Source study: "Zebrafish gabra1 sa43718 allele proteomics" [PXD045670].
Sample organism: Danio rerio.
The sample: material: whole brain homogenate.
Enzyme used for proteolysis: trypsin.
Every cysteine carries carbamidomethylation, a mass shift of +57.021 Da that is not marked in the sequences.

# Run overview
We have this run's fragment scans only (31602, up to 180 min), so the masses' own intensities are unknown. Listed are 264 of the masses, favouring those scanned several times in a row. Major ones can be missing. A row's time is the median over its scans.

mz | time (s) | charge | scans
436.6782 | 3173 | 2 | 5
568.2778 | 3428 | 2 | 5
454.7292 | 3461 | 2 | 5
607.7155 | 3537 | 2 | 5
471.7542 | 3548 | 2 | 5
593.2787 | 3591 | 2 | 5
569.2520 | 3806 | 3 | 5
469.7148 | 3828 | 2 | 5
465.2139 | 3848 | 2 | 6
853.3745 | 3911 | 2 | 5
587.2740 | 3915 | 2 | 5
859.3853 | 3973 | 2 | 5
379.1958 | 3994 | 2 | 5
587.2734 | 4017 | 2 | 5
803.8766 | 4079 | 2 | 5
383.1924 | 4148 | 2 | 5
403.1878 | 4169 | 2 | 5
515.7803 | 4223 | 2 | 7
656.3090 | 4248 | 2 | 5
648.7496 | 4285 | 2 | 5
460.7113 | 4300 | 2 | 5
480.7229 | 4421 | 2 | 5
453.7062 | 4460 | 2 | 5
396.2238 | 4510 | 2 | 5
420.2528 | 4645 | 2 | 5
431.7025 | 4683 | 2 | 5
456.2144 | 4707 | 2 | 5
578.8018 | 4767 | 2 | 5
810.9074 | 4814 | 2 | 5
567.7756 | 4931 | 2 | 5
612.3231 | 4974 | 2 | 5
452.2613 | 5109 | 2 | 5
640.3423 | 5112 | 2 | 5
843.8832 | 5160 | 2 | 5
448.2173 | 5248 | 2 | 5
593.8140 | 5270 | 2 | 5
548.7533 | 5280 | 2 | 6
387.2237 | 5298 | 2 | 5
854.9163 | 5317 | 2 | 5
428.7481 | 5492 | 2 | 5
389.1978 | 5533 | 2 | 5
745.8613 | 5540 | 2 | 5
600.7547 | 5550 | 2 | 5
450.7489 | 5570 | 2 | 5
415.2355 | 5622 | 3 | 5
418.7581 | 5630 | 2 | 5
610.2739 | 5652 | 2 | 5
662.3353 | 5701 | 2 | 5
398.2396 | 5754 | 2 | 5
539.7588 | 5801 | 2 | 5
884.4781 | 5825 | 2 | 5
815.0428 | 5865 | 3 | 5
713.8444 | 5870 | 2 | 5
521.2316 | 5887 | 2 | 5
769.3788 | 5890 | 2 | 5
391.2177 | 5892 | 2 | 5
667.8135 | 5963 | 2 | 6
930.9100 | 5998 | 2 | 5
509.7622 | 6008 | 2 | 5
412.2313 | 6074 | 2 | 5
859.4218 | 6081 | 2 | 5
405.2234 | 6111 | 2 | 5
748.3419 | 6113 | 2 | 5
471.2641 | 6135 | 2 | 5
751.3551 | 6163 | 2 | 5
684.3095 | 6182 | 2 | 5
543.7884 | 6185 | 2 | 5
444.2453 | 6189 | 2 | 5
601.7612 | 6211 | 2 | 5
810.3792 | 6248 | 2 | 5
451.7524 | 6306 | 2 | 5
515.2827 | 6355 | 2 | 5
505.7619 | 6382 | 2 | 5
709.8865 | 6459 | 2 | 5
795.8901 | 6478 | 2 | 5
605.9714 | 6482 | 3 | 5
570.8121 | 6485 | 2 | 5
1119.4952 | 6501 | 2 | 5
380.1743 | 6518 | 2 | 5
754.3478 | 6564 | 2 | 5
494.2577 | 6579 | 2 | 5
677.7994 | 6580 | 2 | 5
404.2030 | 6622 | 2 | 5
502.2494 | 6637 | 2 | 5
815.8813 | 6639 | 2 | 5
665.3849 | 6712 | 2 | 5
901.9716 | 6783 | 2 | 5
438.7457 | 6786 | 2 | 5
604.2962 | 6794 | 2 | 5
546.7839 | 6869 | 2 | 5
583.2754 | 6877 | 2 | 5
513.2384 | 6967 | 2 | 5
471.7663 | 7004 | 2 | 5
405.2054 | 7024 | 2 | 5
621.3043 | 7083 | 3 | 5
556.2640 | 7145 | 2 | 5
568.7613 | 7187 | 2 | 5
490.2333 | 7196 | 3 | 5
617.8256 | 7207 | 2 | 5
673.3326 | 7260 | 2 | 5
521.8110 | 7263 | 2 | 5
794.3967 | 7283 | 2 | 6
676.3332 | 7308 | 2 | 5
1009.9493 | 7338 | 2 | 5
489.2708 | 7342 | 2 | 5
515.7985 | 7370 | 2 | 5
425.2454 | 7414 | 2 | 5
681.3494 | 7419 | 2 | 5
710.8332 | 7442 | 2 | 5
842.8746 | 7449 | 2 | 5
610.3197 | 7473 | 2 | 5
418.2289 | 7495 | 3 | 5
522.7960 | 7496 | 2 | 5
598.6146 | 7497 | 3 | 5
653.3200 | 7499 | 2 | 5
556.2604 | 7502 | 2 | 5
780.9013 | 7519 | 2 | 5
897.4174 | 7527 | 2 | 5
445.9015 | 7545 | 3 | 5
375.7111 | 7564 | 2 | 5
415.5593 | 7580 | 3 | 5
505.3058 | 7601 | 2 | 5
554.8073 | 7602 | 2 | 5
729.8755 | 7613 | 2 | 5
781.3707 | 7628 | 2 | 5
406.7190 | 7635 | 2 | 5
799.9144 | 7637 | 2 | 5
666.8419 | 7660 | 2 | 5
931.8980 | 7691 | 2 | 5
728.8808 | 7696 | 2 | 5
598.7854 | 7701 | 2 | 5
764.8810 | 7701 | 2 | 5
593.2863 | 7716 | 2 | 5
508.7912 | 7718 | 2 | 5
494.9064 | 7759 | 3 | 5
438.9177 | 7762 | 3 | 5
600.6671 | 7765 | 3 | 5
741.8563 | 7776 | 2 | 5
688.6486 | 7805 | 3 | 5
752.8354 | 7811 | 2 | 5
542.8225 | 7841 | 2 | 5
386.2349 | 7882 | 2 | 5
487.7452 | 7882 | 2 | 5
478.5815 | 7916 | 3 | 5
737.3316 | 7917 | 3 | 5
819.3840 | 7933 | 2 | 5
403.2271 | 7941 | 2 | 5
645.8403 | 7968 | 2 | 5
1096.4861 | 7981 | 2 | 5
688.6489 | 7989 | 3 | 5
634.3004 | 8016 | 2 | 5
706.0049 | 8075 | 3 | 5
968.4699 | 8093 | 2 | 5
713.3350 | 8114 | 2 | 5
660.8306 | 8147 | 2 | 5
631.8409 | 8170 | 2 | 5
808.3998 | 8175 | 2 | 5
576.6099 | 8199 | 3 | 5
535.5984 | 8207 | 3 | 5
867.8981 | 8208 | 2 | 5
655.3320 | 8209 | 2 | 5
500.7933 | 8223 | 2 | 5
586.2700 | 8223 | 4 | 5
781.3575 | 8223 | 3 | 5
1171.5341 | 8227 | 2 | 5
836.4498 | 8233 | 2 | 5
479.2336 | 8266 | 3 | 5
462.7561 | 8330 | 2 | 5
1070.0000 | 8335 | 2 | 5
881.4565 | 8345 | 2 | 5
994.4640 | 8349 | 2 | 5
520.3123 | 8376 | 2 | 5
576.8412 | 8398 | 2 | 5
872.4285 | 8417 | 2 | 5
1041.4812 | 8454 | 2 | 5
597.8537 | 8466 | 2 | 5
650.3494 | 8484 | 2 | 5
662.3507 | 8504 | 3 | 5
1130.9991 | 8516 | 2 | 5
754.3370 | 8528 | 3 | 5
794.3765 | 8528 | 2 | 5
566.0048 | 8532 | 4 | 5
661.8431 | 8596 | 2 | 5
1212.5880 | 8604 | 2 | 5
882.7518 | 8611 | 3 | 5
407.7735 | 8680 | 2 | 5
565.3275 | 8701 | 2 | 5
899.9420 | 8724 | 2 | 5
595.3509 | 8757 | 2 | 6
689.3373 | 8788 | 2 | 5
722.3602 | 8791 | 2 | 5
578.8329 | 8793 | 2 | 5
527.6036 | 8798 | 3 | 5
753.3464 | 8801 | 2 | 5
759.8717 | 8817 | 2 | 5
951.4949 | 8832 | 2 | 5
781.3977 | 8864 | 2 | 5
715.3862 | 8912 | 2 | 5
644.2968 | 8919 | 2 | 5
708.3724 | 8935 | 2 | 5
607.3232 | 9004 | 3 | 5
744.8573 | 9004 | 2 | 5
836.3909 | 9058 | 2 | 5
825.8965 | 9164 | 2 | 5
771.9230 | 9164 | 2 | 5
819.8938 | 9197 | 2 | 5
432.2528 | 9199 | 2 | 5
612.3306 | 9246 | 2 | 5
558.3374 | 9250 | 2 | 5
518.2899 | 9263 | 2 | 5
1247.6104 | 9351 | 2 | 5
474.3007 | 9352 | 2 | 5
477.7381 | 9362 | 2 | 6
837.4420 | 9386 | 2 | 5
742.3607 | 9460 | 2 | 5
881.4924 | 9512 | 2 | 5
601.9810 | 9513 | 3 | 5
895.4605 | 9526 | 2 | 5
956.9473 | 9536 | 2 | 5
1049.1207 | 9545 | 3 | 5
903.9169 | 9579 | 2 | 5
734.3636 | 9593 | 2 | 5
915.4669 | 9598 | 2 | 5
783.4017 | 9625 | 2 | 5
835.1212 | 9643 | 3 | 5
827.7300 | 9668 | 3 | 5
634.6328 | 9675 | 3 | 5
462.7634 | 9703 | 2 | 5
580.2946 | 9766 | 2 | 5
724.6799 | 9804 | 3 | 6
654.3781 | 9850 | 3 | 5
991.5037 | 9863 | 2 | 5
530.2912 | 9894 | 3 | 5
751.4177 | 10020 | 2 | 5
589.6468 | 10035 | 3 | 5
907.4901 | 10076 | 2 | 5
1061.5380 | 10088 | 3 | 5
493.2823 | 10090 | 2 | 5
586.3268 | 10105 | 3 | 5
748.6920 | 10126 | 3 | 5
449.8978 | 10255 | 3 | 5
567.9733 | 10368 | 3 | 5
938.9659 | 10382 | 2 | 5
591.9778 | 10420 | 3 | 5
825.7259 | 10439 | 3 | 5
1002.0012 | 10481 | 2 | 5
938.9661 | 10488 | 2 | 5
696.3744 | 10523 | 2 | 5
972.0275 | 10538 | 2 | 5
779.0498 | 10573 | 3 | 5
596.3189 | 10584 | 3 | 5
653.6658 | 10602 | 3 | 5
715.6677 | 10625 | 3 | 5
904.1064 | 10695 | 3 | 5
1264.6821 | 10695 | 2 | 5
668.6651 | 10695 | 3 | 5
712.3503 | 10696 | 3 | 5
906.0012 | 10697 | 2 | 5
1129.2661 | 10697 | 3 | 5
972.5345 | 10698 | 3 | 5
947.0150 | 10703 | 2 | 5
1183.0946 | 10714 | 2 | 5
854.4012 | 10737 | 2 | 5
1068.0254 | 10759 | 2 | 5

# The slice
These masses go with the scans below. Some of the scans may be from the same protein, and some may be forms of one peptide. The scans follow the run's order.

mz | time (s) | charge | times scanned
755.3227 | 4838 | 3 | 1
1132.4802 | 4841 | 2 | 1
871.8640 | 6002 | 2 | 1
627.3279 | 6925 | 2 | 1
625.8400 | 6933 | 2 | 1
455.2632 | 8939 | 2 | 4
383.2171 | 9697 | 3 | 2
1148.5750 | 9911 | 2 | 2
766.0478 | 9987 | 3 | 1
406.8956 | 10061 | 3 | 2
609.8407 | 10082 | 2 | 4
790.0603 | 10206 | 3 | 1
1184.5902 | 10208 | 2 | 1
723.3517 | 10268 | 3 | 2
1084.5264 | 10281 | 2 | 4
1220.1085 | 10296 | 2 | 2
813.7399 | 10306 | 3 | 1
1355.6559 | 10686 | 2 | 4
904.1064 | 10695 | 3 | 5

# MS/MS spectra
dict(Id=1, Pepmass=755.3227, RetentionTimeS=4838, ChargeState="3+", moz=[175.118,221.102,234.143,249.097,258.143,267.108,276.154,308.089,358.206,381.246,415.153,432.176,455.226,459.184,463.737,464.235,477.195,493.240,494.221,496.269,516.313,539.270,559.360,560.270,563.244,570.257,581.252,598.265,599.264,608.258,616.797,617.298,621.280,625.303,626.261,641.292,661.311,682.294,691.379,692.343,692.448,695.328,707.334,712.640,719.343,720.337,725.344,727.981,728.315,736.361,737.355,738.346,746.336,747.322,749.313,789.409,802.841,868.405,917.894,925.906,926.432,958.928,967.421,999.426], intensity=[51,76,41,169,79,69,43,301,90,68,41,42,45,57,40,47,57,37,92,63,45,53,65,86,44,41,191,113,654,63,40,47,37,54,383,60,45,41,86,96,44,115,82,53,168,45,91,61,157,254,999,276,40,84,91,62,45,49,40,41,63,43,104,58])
Putative peptide: EHM[+15.9949]DLEHDAEDHKQQEEK
Reliability: 0.90
Peaks accounted for: b2-H2O 249.097 | y2-H2O 258.143 | b2 267.108 | y2 276.154 | y7-NH3^2 455.226 | y7^2 463.737 | y7^2 iso1 464.235 | y5 661.311 | y12^2 747.322 | parent-H2O^3 749.313 | y6 789.409 | y13-H2O^2 802.841 | y14^2 868.405 | y15^2 925.906 | y16-CH4SO^2 967.421 | y16^2 999.426

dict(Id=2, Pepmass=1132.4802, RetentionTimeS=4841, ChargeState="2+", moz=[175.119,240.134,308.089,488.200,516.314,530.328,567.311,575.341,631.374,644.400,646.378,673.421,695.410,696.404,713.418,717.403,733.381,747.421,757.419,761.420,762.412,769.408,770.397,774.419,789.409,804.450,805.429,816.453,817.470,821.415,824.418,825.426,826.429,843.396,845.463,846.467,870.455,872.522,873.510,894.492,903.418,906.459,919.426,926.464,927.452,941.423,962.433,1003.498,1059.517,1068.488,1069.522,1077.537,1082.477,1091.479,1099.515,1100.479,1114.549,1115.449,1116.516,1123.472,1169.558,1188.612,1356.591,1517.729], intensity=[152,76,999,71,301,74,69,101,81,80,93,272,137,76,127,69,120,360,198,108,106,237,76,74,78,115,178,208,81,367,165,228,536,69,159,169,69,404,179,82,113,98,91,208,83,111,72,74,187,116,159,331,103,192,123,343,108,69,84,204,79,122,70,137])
Putative peptide: EHM[+15.9949]DLEHDAEDHKQQEEK
Reliability: 0.60
Next best: GRSGGGYGSGCGGGGGSYGGSGRSGR, 0.15
The fragments do not clearly separate these candidates.
Peaks accounted for (first sequence): y6 789.409 | y7 926.464 | parent-CH4SO^2 1100.479 | parent-H2O^2 1123.472 | y11 1356.591

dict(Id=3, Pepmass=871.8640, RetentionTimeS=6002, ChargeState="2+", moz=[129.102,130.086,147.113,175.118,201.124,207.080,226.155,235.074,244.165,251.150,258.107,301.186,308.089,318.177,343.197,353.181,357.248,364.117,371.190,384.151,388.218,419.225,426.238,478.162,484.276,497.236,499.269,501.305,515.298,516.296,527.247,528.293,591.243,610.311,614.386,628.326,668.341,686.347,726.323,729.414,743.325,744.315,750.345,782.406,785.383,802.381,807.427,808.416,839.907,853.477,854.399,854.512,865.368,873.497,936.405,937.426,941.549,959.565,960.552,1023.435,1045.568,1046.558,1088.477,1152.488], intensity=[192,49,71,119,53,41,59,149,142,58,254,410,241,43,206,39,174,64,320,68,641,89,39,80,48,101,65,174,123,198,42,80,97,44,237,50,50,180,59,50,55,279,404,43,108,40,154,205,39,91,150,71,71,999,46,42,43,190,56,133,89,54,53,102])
Putative peptide: M[+15.9949]SENLESADPSM[+15.9949]TGNK
Reliability: 0.99
Peaks accounted for: y1-H2O 129.102 | y1-NH3 130.086 | y1 147.113 | a2 207.080 | b2 235.074 | y3 318.177 | b3 364.117 | y4 419.225 | b4 478.162 | b5-CH4SO 527.247 | b5 591.243 | y7-CH4SO 686.347 | b7-CH4SO 743.325 | y7 750.345 | y8 865.368 | y9 936.405 | y10 1023.435 | y11 1152.488

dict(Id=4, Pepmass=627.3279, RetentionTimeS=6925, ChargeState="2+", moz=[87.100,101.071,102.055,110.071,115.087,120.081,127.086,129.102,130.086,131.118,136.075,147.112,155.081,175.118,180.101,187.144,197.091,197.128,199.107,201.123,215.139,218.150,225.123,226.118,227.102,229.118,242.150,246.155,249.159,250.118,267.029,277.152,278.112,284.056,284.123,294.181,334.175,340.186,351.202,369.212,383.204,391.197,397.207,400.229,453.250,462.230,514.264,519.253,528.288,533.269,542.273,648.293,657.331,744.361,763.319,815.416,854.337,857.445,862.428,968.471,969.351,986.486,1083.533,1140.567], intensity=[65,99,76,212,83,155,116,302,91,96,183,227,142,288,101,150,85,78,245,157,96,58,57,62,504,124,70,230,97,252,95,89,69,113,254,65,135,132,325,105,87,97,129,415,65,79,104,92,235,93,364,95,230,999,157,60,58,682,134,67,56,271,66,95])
Putative peptide: LGPELSEQPQR
Reliability: 0.99
Peaks accounted for: immonium Q 101.071 | immonium E 102.055 | y1 175.118 | GPE internal 284.123 | PEL internal 340.186 | a4 369.212 | y3-NH3 383.204 | b4 397.207 | y3 400.229 | y4 528.288 | y9-H2O^2 533.269 | y9^2 542.273 | y5 657.331 | y6 744.361 | y7 857.445 | y8-H2O 968.471 | y8 986.486 | y9 1083.533 | y10 1140.567
Another precursor seems to contribute: LDLM[+15.9949]DEGTDAR/2 at m/z 626.28, with b2 229.118 | y2 246.155 | y4 462.230 | y5 519.253 | y6 648.293 | y7 763.319

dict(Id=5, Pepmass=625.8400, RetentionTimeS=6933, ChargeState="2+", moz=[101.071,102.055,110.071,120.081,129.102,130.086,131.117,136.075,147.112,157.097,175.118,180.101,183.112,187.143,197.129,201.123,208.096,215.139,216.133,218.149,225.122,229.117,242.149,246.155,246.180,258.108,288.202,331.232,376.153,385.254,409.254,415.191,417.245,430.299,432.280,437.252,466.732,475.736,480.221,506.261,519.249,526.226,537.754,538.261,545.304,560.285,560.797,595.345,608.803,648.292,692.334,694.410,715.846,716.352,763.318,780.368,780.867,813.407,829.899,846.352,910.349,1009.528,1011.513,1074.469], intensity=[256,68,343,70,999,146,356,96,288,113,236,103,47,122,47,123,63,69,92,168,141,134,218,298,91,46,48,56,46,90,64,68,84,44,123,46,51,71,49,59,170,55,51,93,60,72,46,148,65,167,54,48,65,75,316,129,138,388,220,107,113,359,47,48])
Putative peptide: LQSNNVYTIAK
Reliability: 0.99
Peaks accounted for: immonium Q 101.071 | y1-H2O 129.102 | y1-NH3 130.086 | immonium Y 136.075 | y1 147.112 | y2-NH3 201.123 | y2 218.149 | b2-NH3 225.122 | b2 242.149 | y3 331.232 | SNNV internal 415.191 | y4 432.280 | y5 595.345 | y6 694.410 | y9 1009.528
Another precursor seems to contribute: LDLM[+15.9949]DEGTDAR/2 at m/z 626.28, with y1 175.118 | b2 229.117 | y2 246.155 | y5 519.249 | y6 648.292 | y7 763.318 | y8 910.349

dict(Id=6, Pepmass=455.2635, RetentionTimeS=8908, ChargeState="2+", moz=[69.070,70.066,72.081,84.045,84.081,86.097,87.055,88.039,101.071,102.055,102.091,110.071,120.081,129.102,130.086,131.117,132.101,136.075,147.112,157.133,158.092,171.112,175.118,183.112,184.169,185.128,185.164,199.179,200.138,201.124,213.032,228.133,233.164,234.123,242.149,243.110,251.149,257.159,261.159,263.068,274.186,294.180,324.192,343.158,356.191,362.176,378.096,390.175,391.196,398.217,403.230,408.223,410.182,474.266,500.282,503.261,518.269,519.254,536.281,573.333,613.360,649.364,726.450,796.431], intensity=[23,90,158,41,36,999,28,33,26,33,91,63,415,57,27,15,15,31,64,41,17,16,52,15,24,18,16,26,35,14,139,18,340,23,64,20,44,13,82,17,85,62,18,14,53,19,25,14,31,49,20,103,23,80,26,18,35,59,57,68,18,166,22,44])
Putative peptide: LFLQNFK
Reliability: 0.99
Peaks accounted for: immonium Q-NH3 84.045 | immonium K-NH3 84.081 | immonium L/I 86.097 | immonium N 87.055 | immonium Q 101.071 | immonium F 120.081 | y1-H2O 129.102 | y1-NH3 130.086 | y1 147.112 | a2 233.164 | LQ internal 242.149 | QN internal 243.110 | b2 261.159 | y2 294.180 | LQN internal 356.191 | QNF internal 390.175 | y3-NH3 391.196 | y3 408.223 | FLQN internal 503.261 | y4-H2O 518.269 | y4-NH3 519.254 | y4 536.281 | y5 649.364 | y6 796.431
Another precursor seems to contribute: NLDM[+15.9949]DAIVAEVR/3 at m/z 454.56, with y1 175.118 | b2 228.133 | y2 274.186 | b3 343.158 | y3 403.230 | y4 474.266 | y5 573.333

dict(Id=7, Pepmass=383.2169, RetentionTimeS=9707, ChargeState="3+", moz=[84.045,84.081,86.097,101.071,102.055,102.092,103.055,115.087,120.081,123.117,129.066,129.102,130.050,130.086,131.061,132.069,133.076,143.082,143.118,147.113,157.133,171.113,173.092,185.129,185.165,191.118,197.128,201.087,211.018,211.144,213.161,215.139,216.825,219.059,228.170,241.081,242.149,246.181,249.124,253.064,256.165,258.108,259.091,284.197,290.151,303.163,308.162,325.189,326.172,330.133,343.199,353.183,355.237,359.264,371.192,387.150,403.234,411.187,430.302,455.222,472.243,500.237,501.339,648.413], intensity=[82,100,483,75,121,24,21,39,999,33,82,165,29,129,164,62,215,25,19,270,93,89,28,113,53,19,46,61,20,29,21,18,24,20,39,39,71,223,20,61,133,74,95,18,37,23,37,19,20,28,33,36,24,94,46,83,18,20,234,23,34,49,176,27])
Putative peptide: IGAEEFAALVK
Reliability: 0.99
Peaks accounted for: immonium E-H2O 84.045 | immonium K-NH3 84.081 | immonium L/I 86.097 | GA-CO internal 101.071 | immonium E 102.055 | AA-CO internal 115.087 | immonium F 120.081 | GA internal 129.066 | y1-H2O 129.102 | y1-NH3 130.086 | AA internal 143.082 | a2 143.118 | y1 147.113 | AL-CO internal 157.133 | b2 171.113 | AE-CO internal 173.092 | AL internal 185.129 | LV-CO internal 185.165 | AE internal 201.087 | LV internal 213.161 | y2-H2O 228.170 | EE-H2O internal 241.081 | b3 242.149 | y2 246.181 | AAL internal 256.165 | GAE internal 258.108 | EE internal 259.091 | ALV internal 284.197 | FAA internal 290.151 | a4 343.199 | b4-H2O 353.183 | AALV internal 355.237 | y3 359.264 | b4 371.192 | GAEE internal 387.150 | FAAL internal 403.234 | y4 430.302 | a5 472.243 | b5 500.237 | y5 501.339 | y6 648.413

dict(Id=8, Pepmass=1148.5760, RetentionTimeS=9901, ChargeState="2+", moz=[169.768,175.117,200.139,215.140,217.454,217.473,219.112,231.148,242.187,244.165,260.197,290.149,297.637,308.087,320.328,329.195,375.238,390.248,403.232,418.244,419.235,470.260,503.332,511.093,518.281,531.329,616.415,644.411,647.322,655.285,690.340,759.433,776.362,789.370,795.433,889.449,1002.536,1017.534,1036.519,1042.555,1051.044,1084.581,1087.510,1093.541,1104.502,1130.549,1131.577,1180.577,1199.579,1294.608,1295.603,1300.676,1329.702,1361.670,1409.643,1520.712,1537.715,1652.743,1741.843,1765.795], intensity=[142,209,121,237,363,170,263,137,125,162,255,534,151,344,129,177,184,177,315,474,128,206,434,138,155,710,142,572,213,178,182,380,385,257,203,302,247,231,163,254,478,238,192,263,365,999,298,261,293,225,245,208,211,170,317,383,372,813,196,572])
Putative peptide: KAFAIIDQDNSGFIEEEELK
Reliability: 0.99
Peaks accounted for: b2 200.139 | AF internal 219.112 | y2-H2O 242.187 | y2 260.197 | AFA internal 290.149 | b3-H2O 329.195 | a4 390.248 | AFAI internal 403.232 | b4 418.244 | IIDQ internal 470.260 | a5 503.332 | y4 518.281 | b5 531.329 | a6 616.415 | b6 644.411 | y5 647.322 | b7 759.433 | y6 776.362 | y7 889.449 | y8 1036.519 | y9 1093.541 | y10 1180.577 | y11 1294.608 | y11 iso1 1295.603 | y12 1409.643 | y15 1765.795

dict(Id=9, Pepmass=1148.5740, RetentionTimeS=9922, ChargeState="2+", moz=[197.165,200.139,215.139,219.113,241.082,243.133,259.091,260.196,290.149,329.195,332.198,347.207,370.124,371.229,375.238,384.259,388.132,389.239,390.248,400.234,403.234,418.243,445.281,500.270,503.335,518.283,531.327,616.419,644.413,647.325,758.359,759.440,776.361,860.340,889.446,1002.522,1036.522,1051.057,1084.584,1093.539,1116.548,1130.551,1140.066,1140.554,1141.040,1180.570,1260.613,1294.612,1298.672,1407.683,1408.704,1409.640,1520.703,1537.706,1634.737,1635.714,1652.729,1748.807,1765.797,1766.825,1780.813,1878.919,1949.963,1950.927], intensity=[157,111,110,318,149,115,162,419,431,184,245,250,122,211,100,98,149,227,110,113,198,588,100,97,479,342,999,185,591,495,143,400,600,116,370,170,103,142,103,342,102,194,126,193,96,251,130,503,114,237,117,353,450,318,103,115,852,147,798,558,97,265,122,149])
Same precursor as scan 8 and at about the same time. Recurring here: scan 8's y6, y7, y8, y9, y10, y11, y12 and y15.
Putative peptide: KAFAIIDQDNSGFIEEEELK
Reliability: 0.99
Peaks accounted for: b2 200.139 | IE-CO internal 215.139 | AF internal 219.113 | EE-H2O internal 241.082 | IE internal 243.133 | EE internal 259.091 | y2 260.196 | AFA internal 290.149 | b3-H2O 329.195 | FAI internal 332.198 | b3 347.207 | EEE-H2O internal 370.124 | y3-H2O 371.229 | EEE internal 388.132 | y3 389.239 | a4 390.248 | b4-H2O 400.234 | AFAI internal 403.234 | b4 418.243 | FAII internal 445.281 | y4-H2O 500.270 | a5 503.335 | y4 518.283 | b5 531.327 | a6 616.419 | b6 644.413 | y5 647.325 | y6-H2O 758.359 | b7 759.440 | y6 776.361 | y7 889.446 | b9 1002.522 | y8 1036.522 | y9 1093.539 | b10 1116.548 | parent-NH3^2 1140.066 | y10 1180.570 | b12 1260.613 | y11 1294.612 | b13 1407.683 | y12 1409.640 | y13 1537.706 | y14-H2O 1634.737 | y14-NH3 1635.714 | y14 1652.729 | y15-NH3 1748.807 | y15 1765.797 | y16 1878.919

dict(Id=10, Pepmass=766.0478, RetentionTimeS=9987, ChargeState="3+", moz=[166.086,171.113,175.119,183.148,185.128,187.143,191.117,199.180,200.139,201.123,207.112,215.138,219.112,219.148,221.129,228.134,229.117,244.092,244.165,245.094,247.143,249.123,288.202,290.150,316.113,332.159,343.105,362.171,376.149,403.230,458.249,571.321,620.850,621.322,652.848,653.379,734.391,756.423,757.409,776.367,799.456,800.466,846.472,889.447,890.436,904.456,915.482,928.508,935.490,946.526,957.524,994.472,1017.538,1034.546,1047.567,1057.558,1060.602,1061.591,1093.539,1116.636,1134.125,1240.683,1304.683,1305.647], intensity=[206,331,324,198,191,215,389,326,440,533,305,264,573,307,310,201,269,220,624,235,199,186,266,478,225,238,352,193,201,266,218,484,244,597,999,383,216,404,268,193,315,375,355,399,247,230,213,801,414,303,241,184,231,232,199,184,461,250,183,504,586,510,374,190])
Putative peptide: unidentified

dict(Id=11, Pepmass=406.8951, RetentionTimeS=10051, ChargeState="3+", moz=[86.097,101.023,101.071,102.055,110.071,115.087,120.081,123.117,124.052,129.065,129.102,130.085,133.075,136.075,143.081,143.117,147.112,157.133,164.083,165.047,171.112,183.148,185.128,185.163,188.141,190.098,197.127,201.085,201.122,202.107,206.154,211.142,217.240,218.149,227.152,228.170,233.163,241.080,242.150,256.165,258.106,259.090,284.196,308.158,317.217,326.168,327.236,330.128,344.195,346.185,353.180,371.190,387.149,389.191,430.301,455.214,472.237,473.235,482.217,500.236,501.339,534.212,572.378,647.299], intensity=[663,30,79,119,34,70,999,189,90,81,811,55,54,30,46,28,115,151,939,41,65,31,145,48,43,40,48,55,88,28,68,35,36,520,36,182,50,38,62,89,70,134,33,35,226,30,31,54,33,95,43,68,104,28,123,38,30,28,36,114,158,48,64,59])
Against scan 7, this peptide measures about 71.03 Da heavier. Shared peaks include that scan's b2, b3, b4 and b5. Moved by the same mass: scan 7's y1 to 218.149 (y2 here), y2 to 317.217 (y3 here), y3 to 430.301 (y4 here), y4 to 501.339 (y5 here), y5 to 572.378 (y6 here).
Putative peptide: IGAEEFAALVKA
Reliability: 0.99
Peaks accounted for: immonium L/I 86.097 | GA-CO internal 101.071 | immonium E 102.055 | AA-CO internal 115.087 | immonium F 120.081 | GA internal 129.065 | AA internal 143.081 | a2 143.117 | AL-CO internal 157.133 | b2 171.112 | AL internal 185.128 | AE internal 201.085 | y2-NH3 201.122 | y2 218.149 | VK internal 228.170 | EE-H2O internal 241.080 | b3 242.150 | AAL internal 256.165 | GAE internal 258.106 | EE internal 259.090 | ALV internal 284.196 | y3 317.217 | AEE internal 330.128 | b4-H2O 353.180 | b4 371.190 | GAEE internal 387.149 | y4 430.301 | a5 472.237 | b5-H2O 482.217 | b5 500.236 | y5 501.339 | y6 572.378 | b6 647.299

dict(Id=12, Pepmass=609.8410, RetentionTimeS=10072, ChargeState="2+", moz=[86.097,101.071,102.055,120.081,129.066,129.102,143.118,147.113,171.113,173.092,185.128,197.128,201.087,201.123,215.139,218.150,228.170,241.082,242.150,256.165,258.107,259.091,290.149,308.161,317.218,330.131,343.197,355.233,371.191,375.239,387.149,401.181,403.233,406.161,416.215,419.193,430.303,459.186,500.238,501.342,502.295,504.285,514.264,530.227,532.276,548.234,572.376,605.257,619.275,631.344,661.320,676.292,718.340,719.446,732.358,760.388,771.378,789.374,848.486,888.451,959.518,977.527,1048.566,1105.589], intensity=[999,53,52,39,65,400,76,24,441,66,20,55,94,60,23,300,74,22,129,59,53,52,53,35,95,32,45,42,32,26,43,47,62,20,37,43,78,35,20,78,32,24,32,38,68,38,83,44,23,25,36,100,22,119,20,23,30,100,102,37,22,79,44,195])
The same neutral mass as scan 11, at another charge and at about the same time. The peaks in common include that scan's b3, b4, b5, y2, y3, y4, y5 and y6.
Putative peptide: IGAEEFAALVKA
Reliability: 0.99
Peaks accounted for: immonium L/I 86.097 | GA-CO internal 101.071 | immonium E 102.055 | immonium F 120.081 | GA internal 129.066 | a2 143.118 | b2 171.113 | AE-CO internal 173.092 | AL internal 185.128 | AE internal 201.087 | y2-NH3 201.123 | y2 218.150 | VK internal 228.170 | EE-H2O internal 241.082 | b3 242.150 | AAL internal 256.165 | GAE internal 258.107 | EE internal 259.091 | FAA internal 290.149 | y3 317.218 | AEE internal 330.131 | a4 343.197 | AALV internal 355.233 | b4 371.191 | GAEE internal 387.149 | FAAL internal 403.233 | EEF internal 406.161 | EFAA internal 419.193 | y4 430.303 | b5 500.238 | y5 501.342 | y6 572.376 | b7 718.340 | y7 719.446 | b8 789.374 | y8 848.486 | y9-H2O 959.518 | y9 977.527 | y10 1048.566 | y11 1105.589

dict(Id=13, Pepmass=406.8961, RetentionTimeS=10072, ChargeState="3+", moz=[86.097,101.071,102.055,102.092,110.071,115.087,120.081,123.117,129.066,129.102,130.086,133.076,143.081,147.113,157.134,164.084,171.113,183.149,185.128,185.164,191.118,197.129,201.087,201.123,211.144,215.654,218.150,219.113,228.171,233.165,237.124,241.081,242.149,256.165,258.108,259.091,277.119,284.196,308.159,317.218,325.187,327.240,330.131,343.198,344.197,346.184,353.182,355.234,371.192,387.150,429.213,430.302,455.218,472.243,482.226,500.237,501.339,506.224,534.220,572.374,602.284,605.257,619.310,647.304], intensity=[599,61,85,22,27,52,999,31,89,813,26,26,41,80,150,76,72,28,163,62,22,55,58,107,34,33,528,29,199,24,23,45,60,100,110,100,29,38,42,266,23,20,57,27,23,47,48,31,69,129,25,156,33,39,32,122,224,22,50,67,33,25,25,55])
The same neutral mass as scan 12, in a different charge state and at about the same time. Recurring here: scan 12's b3, b4, b5, y2, y3, y4, y5 and y6.
Putative peptide: IGAEEFAALVKA
Reliability: 0.99
Peaks accounted for: immonium L/I 86.097 | GA-CO internal 101.071 | immonium E 102.055 | AA-CO internal 115.087 | immonium F 120.081 | GA internal 129.066 | AA internal 143.081 | AL-CO internal 157.134 | b2 171.113 | AL internal 185.128 | FA-CO internal 191.118 | AE internal 201.087 | y2-NH3 201.123 | y4^2 215.654 | y2 218.150 | FA internal 219.113 | VK internal 228.171 | EE-H2O internal 241.081 | b3 242.149 | AAL internal 256.165 | GAE internal 258.108 | EE internal 259.091 | EF internal 277.119 | ALV internal 284.196 | y3 317.218 | AEE internal 330.131 | a4 343.198 | b4-H2O 353.182 | AALV internal 355.234 | b4 371.192 | GAEE internal 387.150 | y4 430.302 | a5 472.243 | b5-H2O 482.226 | b5 500.237 | y5 501.339 | y6 572.374 | a6 619.310 | b6 647.304

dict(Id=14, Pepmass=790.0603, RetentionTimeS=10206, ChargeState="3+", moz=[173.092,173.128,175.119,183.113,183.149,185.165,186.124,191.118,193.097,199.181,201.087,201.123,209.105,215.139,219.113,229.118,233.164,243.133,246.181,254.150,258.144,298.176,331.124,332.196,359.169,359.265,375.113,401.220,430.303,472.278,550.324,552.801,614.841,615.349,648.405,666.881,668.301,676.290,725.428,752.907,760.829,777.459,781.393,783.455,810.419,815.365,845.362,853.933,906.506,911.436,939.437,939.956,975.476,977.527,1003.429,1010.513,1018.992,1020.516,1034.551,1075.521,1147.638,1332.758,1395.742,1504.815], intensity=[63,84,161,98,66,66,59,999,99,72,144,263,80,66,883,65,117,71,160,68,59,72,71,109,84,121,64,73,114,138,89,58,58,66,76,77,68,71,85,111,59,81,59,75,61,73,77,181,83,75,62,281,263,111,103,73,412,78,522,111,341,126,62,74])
Against scan 7, this peptide measures about 1220.53 Da heavier. The peaks in common include scan 7's y2, y3, y4 and y6.
Putative peptide: AFLSAGDSDGDGKIGAEEFAALVK
Reliability: 0.99
Peaks accounted for: AE-CO internal 173.092 | LS-CO internal 173.128 | LS-H2O internal 183.113 | GK internal 186.124 | a2 191.118 | AE internal 201.087 | LS internal 201.123 | b2 219.113 | y2 246.181 | SAGD internal 331.124 | b3 332.196 | y3 359.265 | GDSD internal 375.113 | b4-H2O 401.220 | y4 430.303 | y6 648.405 | y13^2 666.881 | y15^2 752.907 | y7 777.459 | y16^2 810.419 | y17^2 853.933 | y8 906.506 | y18^2 911.436 | y19^2 939.956 | y20^2 975.476 | y9 977.527 | y21^2 1018.992 | y10 1034.551 | y22^2 1075.521 | y11 1147.638 | y13 1332.758 | y15 1504.815

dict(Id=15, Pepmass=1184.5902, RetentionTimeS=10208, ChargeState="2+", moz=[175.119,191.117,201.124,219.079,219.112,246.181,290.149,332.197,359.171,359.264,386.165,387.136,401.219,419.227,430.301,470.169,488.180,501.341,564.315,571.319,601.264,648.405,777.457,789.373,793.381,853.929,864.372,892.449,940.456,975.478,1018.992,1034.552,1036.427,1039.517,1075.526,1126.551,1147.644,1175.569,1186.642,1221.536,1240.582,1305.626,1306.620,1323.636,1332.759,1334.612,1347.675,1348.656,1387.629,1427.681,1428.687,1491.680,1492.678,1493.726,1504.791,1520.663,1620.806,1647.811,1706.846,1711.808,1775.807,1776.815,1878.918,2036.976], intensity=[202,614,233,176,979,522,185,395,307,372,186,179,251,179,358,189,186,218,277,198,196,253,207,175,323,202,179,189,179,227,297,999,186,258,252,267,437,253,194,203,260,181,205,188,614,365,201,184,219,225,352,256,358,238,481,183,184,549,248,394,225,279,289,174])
The same neutral mass as scan 14, in a different charge state and at about the same time. Shared peaks include scan 14's y10, y11, y13, y15, y17^2, y20^2, y21^2 and y22^2.
Putative peptide: AFLSAGDSDGDGKIGAEEFAALVK
Reliability: 0.99
Peaks accounted for: a2 191.117 | LS internal 201.124 | b2 219.112 | y2 246.181 | FAA internal 290.149 | b3 332.197 | y3 359.264 | b4-H2O 401.219 | b4 419.227 | y4 430.301 | y5 501.341 | y6 648.405 | y7 777.457 | y17^2 853.929 | b9 864.372 | y20^2 975.478 | y21^2 1018.992 | y10 1034.552 | b11 1036.427 | y22^2 1075.526 | y11 1147.644 | parent-H2O^2 1175.569 | b13 1221.536 | a14 1306.620 | y13 1332.759 | b14 1334.612 | y15 1504.791 | y17 1706.846 | y19 1878.918 | y21 2036.976

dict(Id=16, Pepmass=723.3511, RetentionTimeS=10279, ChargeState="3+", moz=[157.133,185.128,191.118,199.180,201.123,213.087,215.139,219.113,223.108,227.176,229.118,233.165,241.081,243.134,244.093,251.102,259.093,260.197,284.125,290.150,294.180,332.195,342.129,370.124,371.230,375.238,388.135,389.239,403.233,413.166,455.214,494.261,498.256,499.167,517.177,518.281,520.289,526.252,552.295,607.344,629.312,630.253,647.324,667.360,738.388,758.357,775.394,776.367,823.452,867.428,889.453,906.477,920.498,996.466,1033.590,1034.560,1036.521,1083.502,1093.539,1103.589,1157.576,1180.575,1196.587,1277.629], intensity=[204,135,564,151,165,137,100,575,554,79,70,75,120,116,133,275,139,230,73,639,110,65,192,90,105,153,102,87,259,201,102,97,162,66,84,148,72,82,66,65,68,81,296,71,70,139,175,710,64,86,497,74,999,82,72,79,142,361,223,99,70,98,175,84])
Relative to scan 9, the neutral mass is about 128.10 Da lighter. The peaks in common include scan 9's y3, y4, y5, y6, y7, y8, y9 and y10. Shifted by that mass: that scan's b4 to 290.150 (b3 here), b5 to 403.233 (b4 here).
Putative peptide: AFAIIDQDNSGFIEEEELK
Reliability: 0.99
Peaks accounted for: AI-CO internal 157.133 | AI internal 185.128 | a2 191.118 | II-CO internal 199.180 | ID-CO internal 201.123 | IE-CO internal 215.139 | b2 219.113 | II internal 227.176 | ID internal 229.118 | EE-H2O internal 241.081 | IE internal 243.134 | DQ internal 244.093 | EE internal 259.093 | y2 260.197 | b3 290.150 | FAI internal 332.195 | EEE-H2O internal 370.124 | y3-H2O 371.230 | a4 375.238 | EEE internal 388.135 | y3 389.239 | b4 403.233 | EEEE internal 517.177 | y4 518.281 | y5-H2O 629.312 | y5 647.324 | y6-H2O 758.357 | y6 776.367 | y7 889.453 | y8 1036.521 | y9 1093.539 | y10 1180.575

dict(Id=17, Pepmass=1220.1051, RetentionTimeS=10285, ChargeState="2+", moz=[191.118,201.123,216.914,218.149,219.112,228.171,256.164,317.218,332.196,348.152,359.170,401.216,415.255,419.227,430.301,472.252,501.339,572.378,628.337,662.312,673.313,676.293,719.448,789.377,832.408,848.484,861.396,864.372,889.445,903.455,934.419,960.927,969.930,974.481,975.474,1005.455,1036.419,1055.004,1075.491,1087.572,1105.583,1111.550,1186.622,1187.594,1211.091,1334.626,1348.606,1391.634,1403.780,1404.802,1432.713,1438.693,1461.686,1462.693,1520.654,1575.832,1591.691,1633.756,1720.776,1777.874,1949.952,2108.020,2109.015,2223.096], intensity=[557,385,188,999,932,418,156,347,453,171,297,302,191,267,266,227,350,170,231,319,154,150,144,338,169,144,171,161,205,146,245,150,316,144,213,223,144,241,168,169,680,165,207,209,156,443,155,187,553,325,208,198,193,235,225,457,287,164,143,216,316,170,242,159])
Against scan 15, this peptide measures about 71.03 Da heavier. The peaks in common include scan 15's b2, b3, b4, b9, b11 and b14. Moved by the same mass: that scan's y2 to 317.218 (y3 here), y3 to 430.301 (y4 here), y4 to 501.339 (y5 here), y5 to 572.378 (y6 here), y6 to 719.448 (y7 here).
Putative peptide: AFLSAGDSDGDGKIGAEEFAALVKA
Reliability: 0.99
Peaks accounted for: a2 191.118 | y2-NH3 201.123 | y2 218.149 | b2 219.112 | VK internal 228.171 | AAL internal 256.164 | y3 317.218 | b3 332.196 | EFA internal 348.152 | b4-H2O 401.216 | b4 419.227 | y4 430.301 | b5-H2O 472.252 | y5 501.339 | y6 572.378 | b7 662.312 | y7 719.448 | y8 848.484 | b9 864.372 | y18^2 889.445 | b19^2 934.419 | b20-H2O^2 960.927 | b20^2 969.930 | y20^2 975.474 | b21^2 1005.455 | b11 1036.419 | y11-H2O 1087.572 | y11 1105.583 | b23^2 1111.550 | parent-H2O^2 1211.091 | b14 1334.626 | b15 1391.634 | y14 1403.780 | b16 1462.693 | y16 1575.832 | b18 1720.776 | y18 1777.874 | y20 1949.952 | y22 2108.020 | y22 iso1 2109.015

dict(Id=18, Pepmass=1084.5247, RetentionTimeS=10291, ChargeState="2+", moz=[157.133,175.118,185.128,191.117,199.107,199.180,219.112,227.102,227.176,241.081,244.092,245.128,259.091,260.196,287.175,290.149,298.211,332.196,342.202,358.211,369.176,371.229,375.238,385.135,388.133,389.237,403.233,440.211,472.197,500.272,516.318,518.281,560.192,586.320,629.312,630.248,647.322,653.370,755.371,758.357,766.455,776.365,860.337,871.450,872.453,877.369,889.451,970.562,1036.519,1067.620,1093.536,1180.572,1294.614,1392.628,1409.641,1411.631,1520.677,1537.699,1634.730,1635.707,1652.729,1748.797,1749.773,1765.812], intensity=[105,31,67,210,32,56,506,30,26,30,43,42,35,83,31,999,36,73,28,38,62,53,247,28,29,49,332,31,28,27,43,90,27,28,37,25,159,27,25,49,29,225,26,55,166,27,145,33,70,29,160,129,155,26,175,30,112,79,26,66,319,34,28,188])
Same neutral mass as scan 16, in a different charge state and at about the same time. Recurring here: that scan's y3, y4, y5, y6, y7, y8, y9 and y10.
Putative peptide: AFAIIDQDNSGFIEEEELK
Reliability: 0.99
Peaks accounted for: AI-CO internal 157.133 | AI internal 185.128 | a2 191.117 | II-CO internal 199.180 | b2 219.112 | II internal 227.176 | EE-H2O internal 241.081 | DQ internal 244.092 | EE internal 259.091 | y2 260.196 | b3 290.149 | AII internal 298.211 | FAI internal 332.196 | IID internal 342.202 | y3-H2O 371.229 | a4 375.238 | EEE internal 388.133 | y3 389.237 | b4 403.233 | y4-H2O 500.272 | b5 516.318 | y4 518.281 | y5-H2O 629.312 | y5 647.322 | y6-H2O 758.357 | y6 776.365 | y7 889.451 | y8 1036.519 | y9 1093.536 | y10 1180.572 | y11 1294.614 | y12 1409.641 | y13-NH3 1520.677 | y13 1537.699 | y14-NH3 1635.707 | y14 1652.729 | y15-NH3 1748.797 | y15 1765.812

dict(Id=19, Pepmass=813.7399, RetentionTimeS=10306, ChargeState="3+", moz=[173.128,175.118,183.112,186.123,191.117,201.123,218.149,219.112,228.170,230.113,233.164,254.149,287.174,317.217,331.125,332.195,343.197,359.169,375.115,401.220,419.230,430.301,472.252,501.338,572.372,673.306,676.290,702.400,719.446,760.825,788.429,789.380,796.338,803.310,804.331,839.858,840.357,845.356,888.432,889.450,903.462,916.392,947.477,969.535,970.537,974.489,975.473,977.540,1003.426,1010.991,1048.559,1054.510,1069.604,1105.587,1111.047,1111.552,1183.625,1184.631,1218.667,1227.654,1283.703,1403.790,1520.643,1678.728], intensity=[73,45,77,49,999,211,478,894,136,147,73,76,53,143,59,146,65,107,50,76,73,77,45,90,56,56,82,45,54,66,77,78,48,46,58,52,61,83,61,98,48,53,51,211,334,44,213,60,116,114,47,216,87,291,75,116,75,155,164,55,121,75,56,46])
The same neutral mass as scan 17, at another charge and at about the same time. Shared peaks include scan 17's y4, y5, y6, y7, y11, y14, y18^2 and y20^2.
Putative peptide: AFLSAGDSDGDGKIGAEEFAALVKA
Reliability: 0.99
Peaks accounted for: GK internal 186.123 | a2 191.117 | y2-NH3 201.123 | y2 218.149 | b2 219.112 | VK internal 228.170 | y3 317.217 | SAGD internal 331.125 | b3 332.195 | GDSD internal 375.115 | b4-H2O 401.220 | b4 419.230 | y4 430.301 | b5-H2O 472.252 | y5 501.338 | y6 572.372 | y14^2 702.400 | y7 719.446 | y16^2 788.429 | y18^2 889.450 | y20^2 975.473 | y9 977.540 | y21^2 1010.991 | y10 1048.559 | y22^2 1054.510 | y11 1105.587 | y23^2 1111.047 | y23^2 iso1 1111.552 | y12 1218.667 | y14 1403.790

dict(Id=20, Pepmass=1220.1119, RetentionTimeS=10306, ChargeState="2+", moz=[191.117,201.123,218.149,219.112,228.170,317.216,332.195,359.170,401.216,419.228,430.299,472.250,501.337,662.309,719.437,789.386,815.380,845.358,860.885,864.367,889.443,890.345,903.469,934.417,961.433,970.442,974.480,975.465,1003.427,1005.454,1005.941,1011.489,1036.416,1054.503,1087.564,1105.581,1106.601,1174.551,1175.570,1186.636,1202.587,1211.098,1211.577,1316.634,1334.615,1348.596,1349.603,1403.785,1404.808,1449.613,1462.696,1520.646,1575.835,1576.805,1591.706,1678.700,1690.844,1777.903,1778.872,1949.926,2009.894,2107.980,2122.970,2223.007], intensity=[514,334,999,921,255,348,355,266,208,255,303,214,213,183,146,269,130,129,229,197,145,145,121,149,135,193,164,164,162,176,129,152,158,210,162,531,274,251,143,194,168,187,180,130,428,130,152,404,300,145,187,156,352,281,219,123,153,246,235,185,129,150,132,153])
The same neutral mass as scan 19, in a different charge state and at about the same time. The peaks in common include scan 19's y4, y5, y7, y11, y14, y18^2, y20^2 and y22^2.
Putative peptide: AFLSAGDSDGDGKIGAEEFAALVKA
Reliability: 0.99
Peaks accounted for: a2 191.117 | y2-NH3 201.123 | y2 218.149 | b2 219.112 | VK internal 228.170 | y3 317.216 | b3 332.195 | b4-H2O 401.216 | b4 419.228 | y4 430.299 | b5-H2O 472.250 | y5 501.337 | b7 662.309 | y7 719.437 | b18^2 860.885 | b9 864.367 | y18^2 889.443 | b19^2 934.417 | b20-NH3^2 961.433 | y20^2 975.465 | b21^2 1005.454 | b11 1036.416 | y22^2 1054.503 | y11-H2O 1087.564 | y11 1105.581 | b24^2 1175.570 | parent-H2O^2 1211.098 | parent-NH3^2 1211.577 | b14 1334.615 | y14 1403.785 | b16 1462.696 | y16 1575.835 | b17 1591.706 | y17 1690.844 | y18 1777.903 | y20 1949.926 | b21 2009.894 | y22 2107.980 | b22 2122.970

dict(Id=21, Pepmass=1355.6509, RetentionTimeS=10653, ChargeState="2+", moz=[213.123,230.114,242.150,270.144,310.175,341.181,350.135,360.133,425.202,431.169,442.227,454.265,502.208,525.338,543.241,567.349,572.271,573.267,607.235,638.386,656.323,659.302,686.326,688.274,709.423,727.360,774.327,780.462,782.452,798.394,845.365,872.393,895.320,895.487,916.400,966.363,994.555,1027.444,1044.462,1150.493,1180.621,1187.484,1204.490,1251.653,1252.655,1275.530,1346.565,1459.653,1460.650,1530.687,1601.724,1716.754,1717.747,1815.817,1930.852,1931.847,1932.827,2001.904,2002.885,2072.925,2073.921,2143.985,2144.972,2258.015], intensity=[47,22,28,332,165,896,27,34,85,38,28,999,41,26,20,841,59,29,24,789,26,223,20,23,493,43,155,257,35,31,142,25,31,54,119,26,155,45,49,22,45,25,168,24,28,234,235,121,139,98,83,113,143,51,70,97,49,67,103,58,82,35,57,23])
Putative peptide: [+42.0106]-AVGALLAAADVDAALAACQAADSFDYK
Reliability: 0.99
Peaks accounted for: b2 213.123 | a3 242.150 | b3 270.144 | y2 310.175 | b4 341.181 | DSF internal 350.135 | ACQ internal 360.133 | y3 425.202 | AACQ internal 431.169 | b5 454.265 | b6 567.349 | y4 572.271 | b7 638.386 | y5 659.302 | b8 709.423 | y6 774.327 | b9 780.462 | y7 845.365 | b10 895.487 | y8 916.400 | b11 994.555 | y9-NH3 1027.444 | y9 1044.462 | b13 1180.621 | y10 1204.490 | b14 1251.653 | b14 iso1 1252.655 | y11 1275.530 | y12 1346.565 | y13 1459.653 | y13 iso1 1460.650 | y14 1530.687 | y15 1601.724 | y16 1716.754 | y16 iso1 1717.747 | y17 1815.817 | y18 1930.852 | y18 iso1 1931.847 | y20 2072.925 | y20 iso1 2073.921

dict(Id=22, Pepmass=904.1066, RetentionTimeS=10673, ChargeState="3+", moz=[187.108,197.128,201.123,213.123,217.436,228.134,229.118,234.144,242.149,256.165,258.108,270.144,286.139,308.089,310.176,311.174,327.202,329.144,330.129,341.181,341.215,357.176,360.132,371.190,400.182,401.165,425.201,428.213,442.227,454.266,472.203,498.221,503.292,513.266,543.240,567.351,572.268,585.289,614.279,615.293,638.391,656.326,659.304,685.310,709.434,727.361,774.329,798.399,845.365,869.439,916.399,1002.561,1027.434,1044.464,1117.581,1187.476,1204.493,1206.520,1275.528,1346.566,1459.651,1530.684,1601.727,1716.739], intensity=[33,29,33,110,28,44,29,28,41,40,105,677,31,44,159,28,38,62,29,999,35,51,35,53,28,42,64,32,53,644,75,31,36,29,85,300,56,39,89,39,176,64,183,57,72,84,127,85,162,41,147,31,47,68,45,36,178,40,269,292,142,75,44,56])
Same neutral mass as scan 21, in a different charge state and at about the same time. The peaks in common include that scan's y9, y10, y11, y12, y13, y14, y15 and y16.
Putative peptide: [+42.0106]-AVGALLAAADVDAALAACQAADSFDYK
Reliability: 0.99
Peaks accounted for: b2 213.123 | VGA internal 228.134 | a3 242.149 | LAA internal 256.165 | AAD internal 258.108 | b3 270.144 | ADV internal 286.139 | y2 310.176 | LAAA internal 327.202 | AAAD internal 329.144 | DVD internal 330.129 | b4 341.181 | VGAL internal 341.215 | AADV internal 357.176 | ACQ internal 360.132 | DAAL internal 371.190 | ADVD internal 401.165 | y3 425.201 | b5 454.266 | b6 567.351 | y4 572.268 | b7 638.391 | y5 659.304 | y6 774.329 | y7 845.365 | y8 916.399 | y9-NH3 1027.434 | y9 1044.464 | y10-NH3 1187.476 | y10 1204.493 | y11 1275.528 | y12 1346.566 | y13 1459.651 | y14 1530.684 | y15 1601.727 | y16 1716.739

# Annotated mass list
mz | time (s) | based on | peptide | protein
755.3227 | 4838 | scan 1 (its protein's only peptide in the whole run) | EHM[+15.9949]DLEHDAEDHKQQEEK | prr36b (rests on one peptide)
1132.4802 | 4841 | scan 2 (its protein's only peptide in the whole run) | EHM[+15.9949]DLEHDAEDHKQQEEK (uncertain) | prr36b, if the peptide is right (rests on one peptide)
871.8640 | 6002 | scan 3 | M[+15.9949]SENLESADPSM[+15.9949]TGNK | rab3aa
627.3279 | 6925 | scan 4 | LGPELSEQPQR | rab3aa
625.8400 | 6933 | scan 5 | LQSNNVYTIAK | ap2b1
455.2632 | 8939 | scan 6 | LFLQNFK | pvalb1
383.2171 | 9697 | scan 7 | IGAEEFAALVK | pvalb1
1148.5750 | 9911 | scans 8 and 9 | KAFAIIDQDNSGFIEEEELK | pvalb1
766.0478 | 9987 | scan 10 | unknown | -
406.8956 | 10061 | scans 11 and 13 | IGAEEFAALVKA | pvalb1
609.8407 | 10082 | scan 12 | IGAEEFAALVKA | pvalb1
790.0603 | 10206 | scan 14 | AFLSAGDSDGDGKIGAEEFAALVK | pvalb1
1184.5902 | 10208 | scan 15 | AFLSAGDSDGDGKIGAEEFAALVK | pvalb1
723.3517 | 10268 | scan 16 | AFAIIDQDNSGFIEEEELK | pvalb1
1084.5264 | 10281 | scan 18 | AFAIIDQDNSGFIEEEELK | pvalb1
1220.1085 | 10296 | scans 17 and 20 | AFLSAGDSDGDGKIGAEEFAALVKA | pvalb1
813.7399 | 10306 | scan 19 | AFLSAGDSDGDGKIGAEEFAALVKA | pvalb1
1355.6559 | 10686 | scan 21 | [+42.0106]-AVGALLAAADVDAALAACQAADSFDYK | pvalb1
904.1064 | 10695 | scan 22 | [+42.0106]-AVGALLAAADVDAALAACQAADSFDYK | pvalb1

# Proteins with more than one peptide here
- Scans 3 and 4: 2 peptides of Ras-related protein Rab-3 (rab3aa, Q6DHJ2). These scans cover residues 187-213 of its 220 residues.
- Scans 6, 7, 8, 9, 11, 12, 13, 14, 15, 16, 17, 18, 19, 20, 21 and 22: 8 peptides of Parvalbumin (pvalb1, Q804W0). These scans cover residues 2-28, 46-72 and 85-109 of its 109 residues.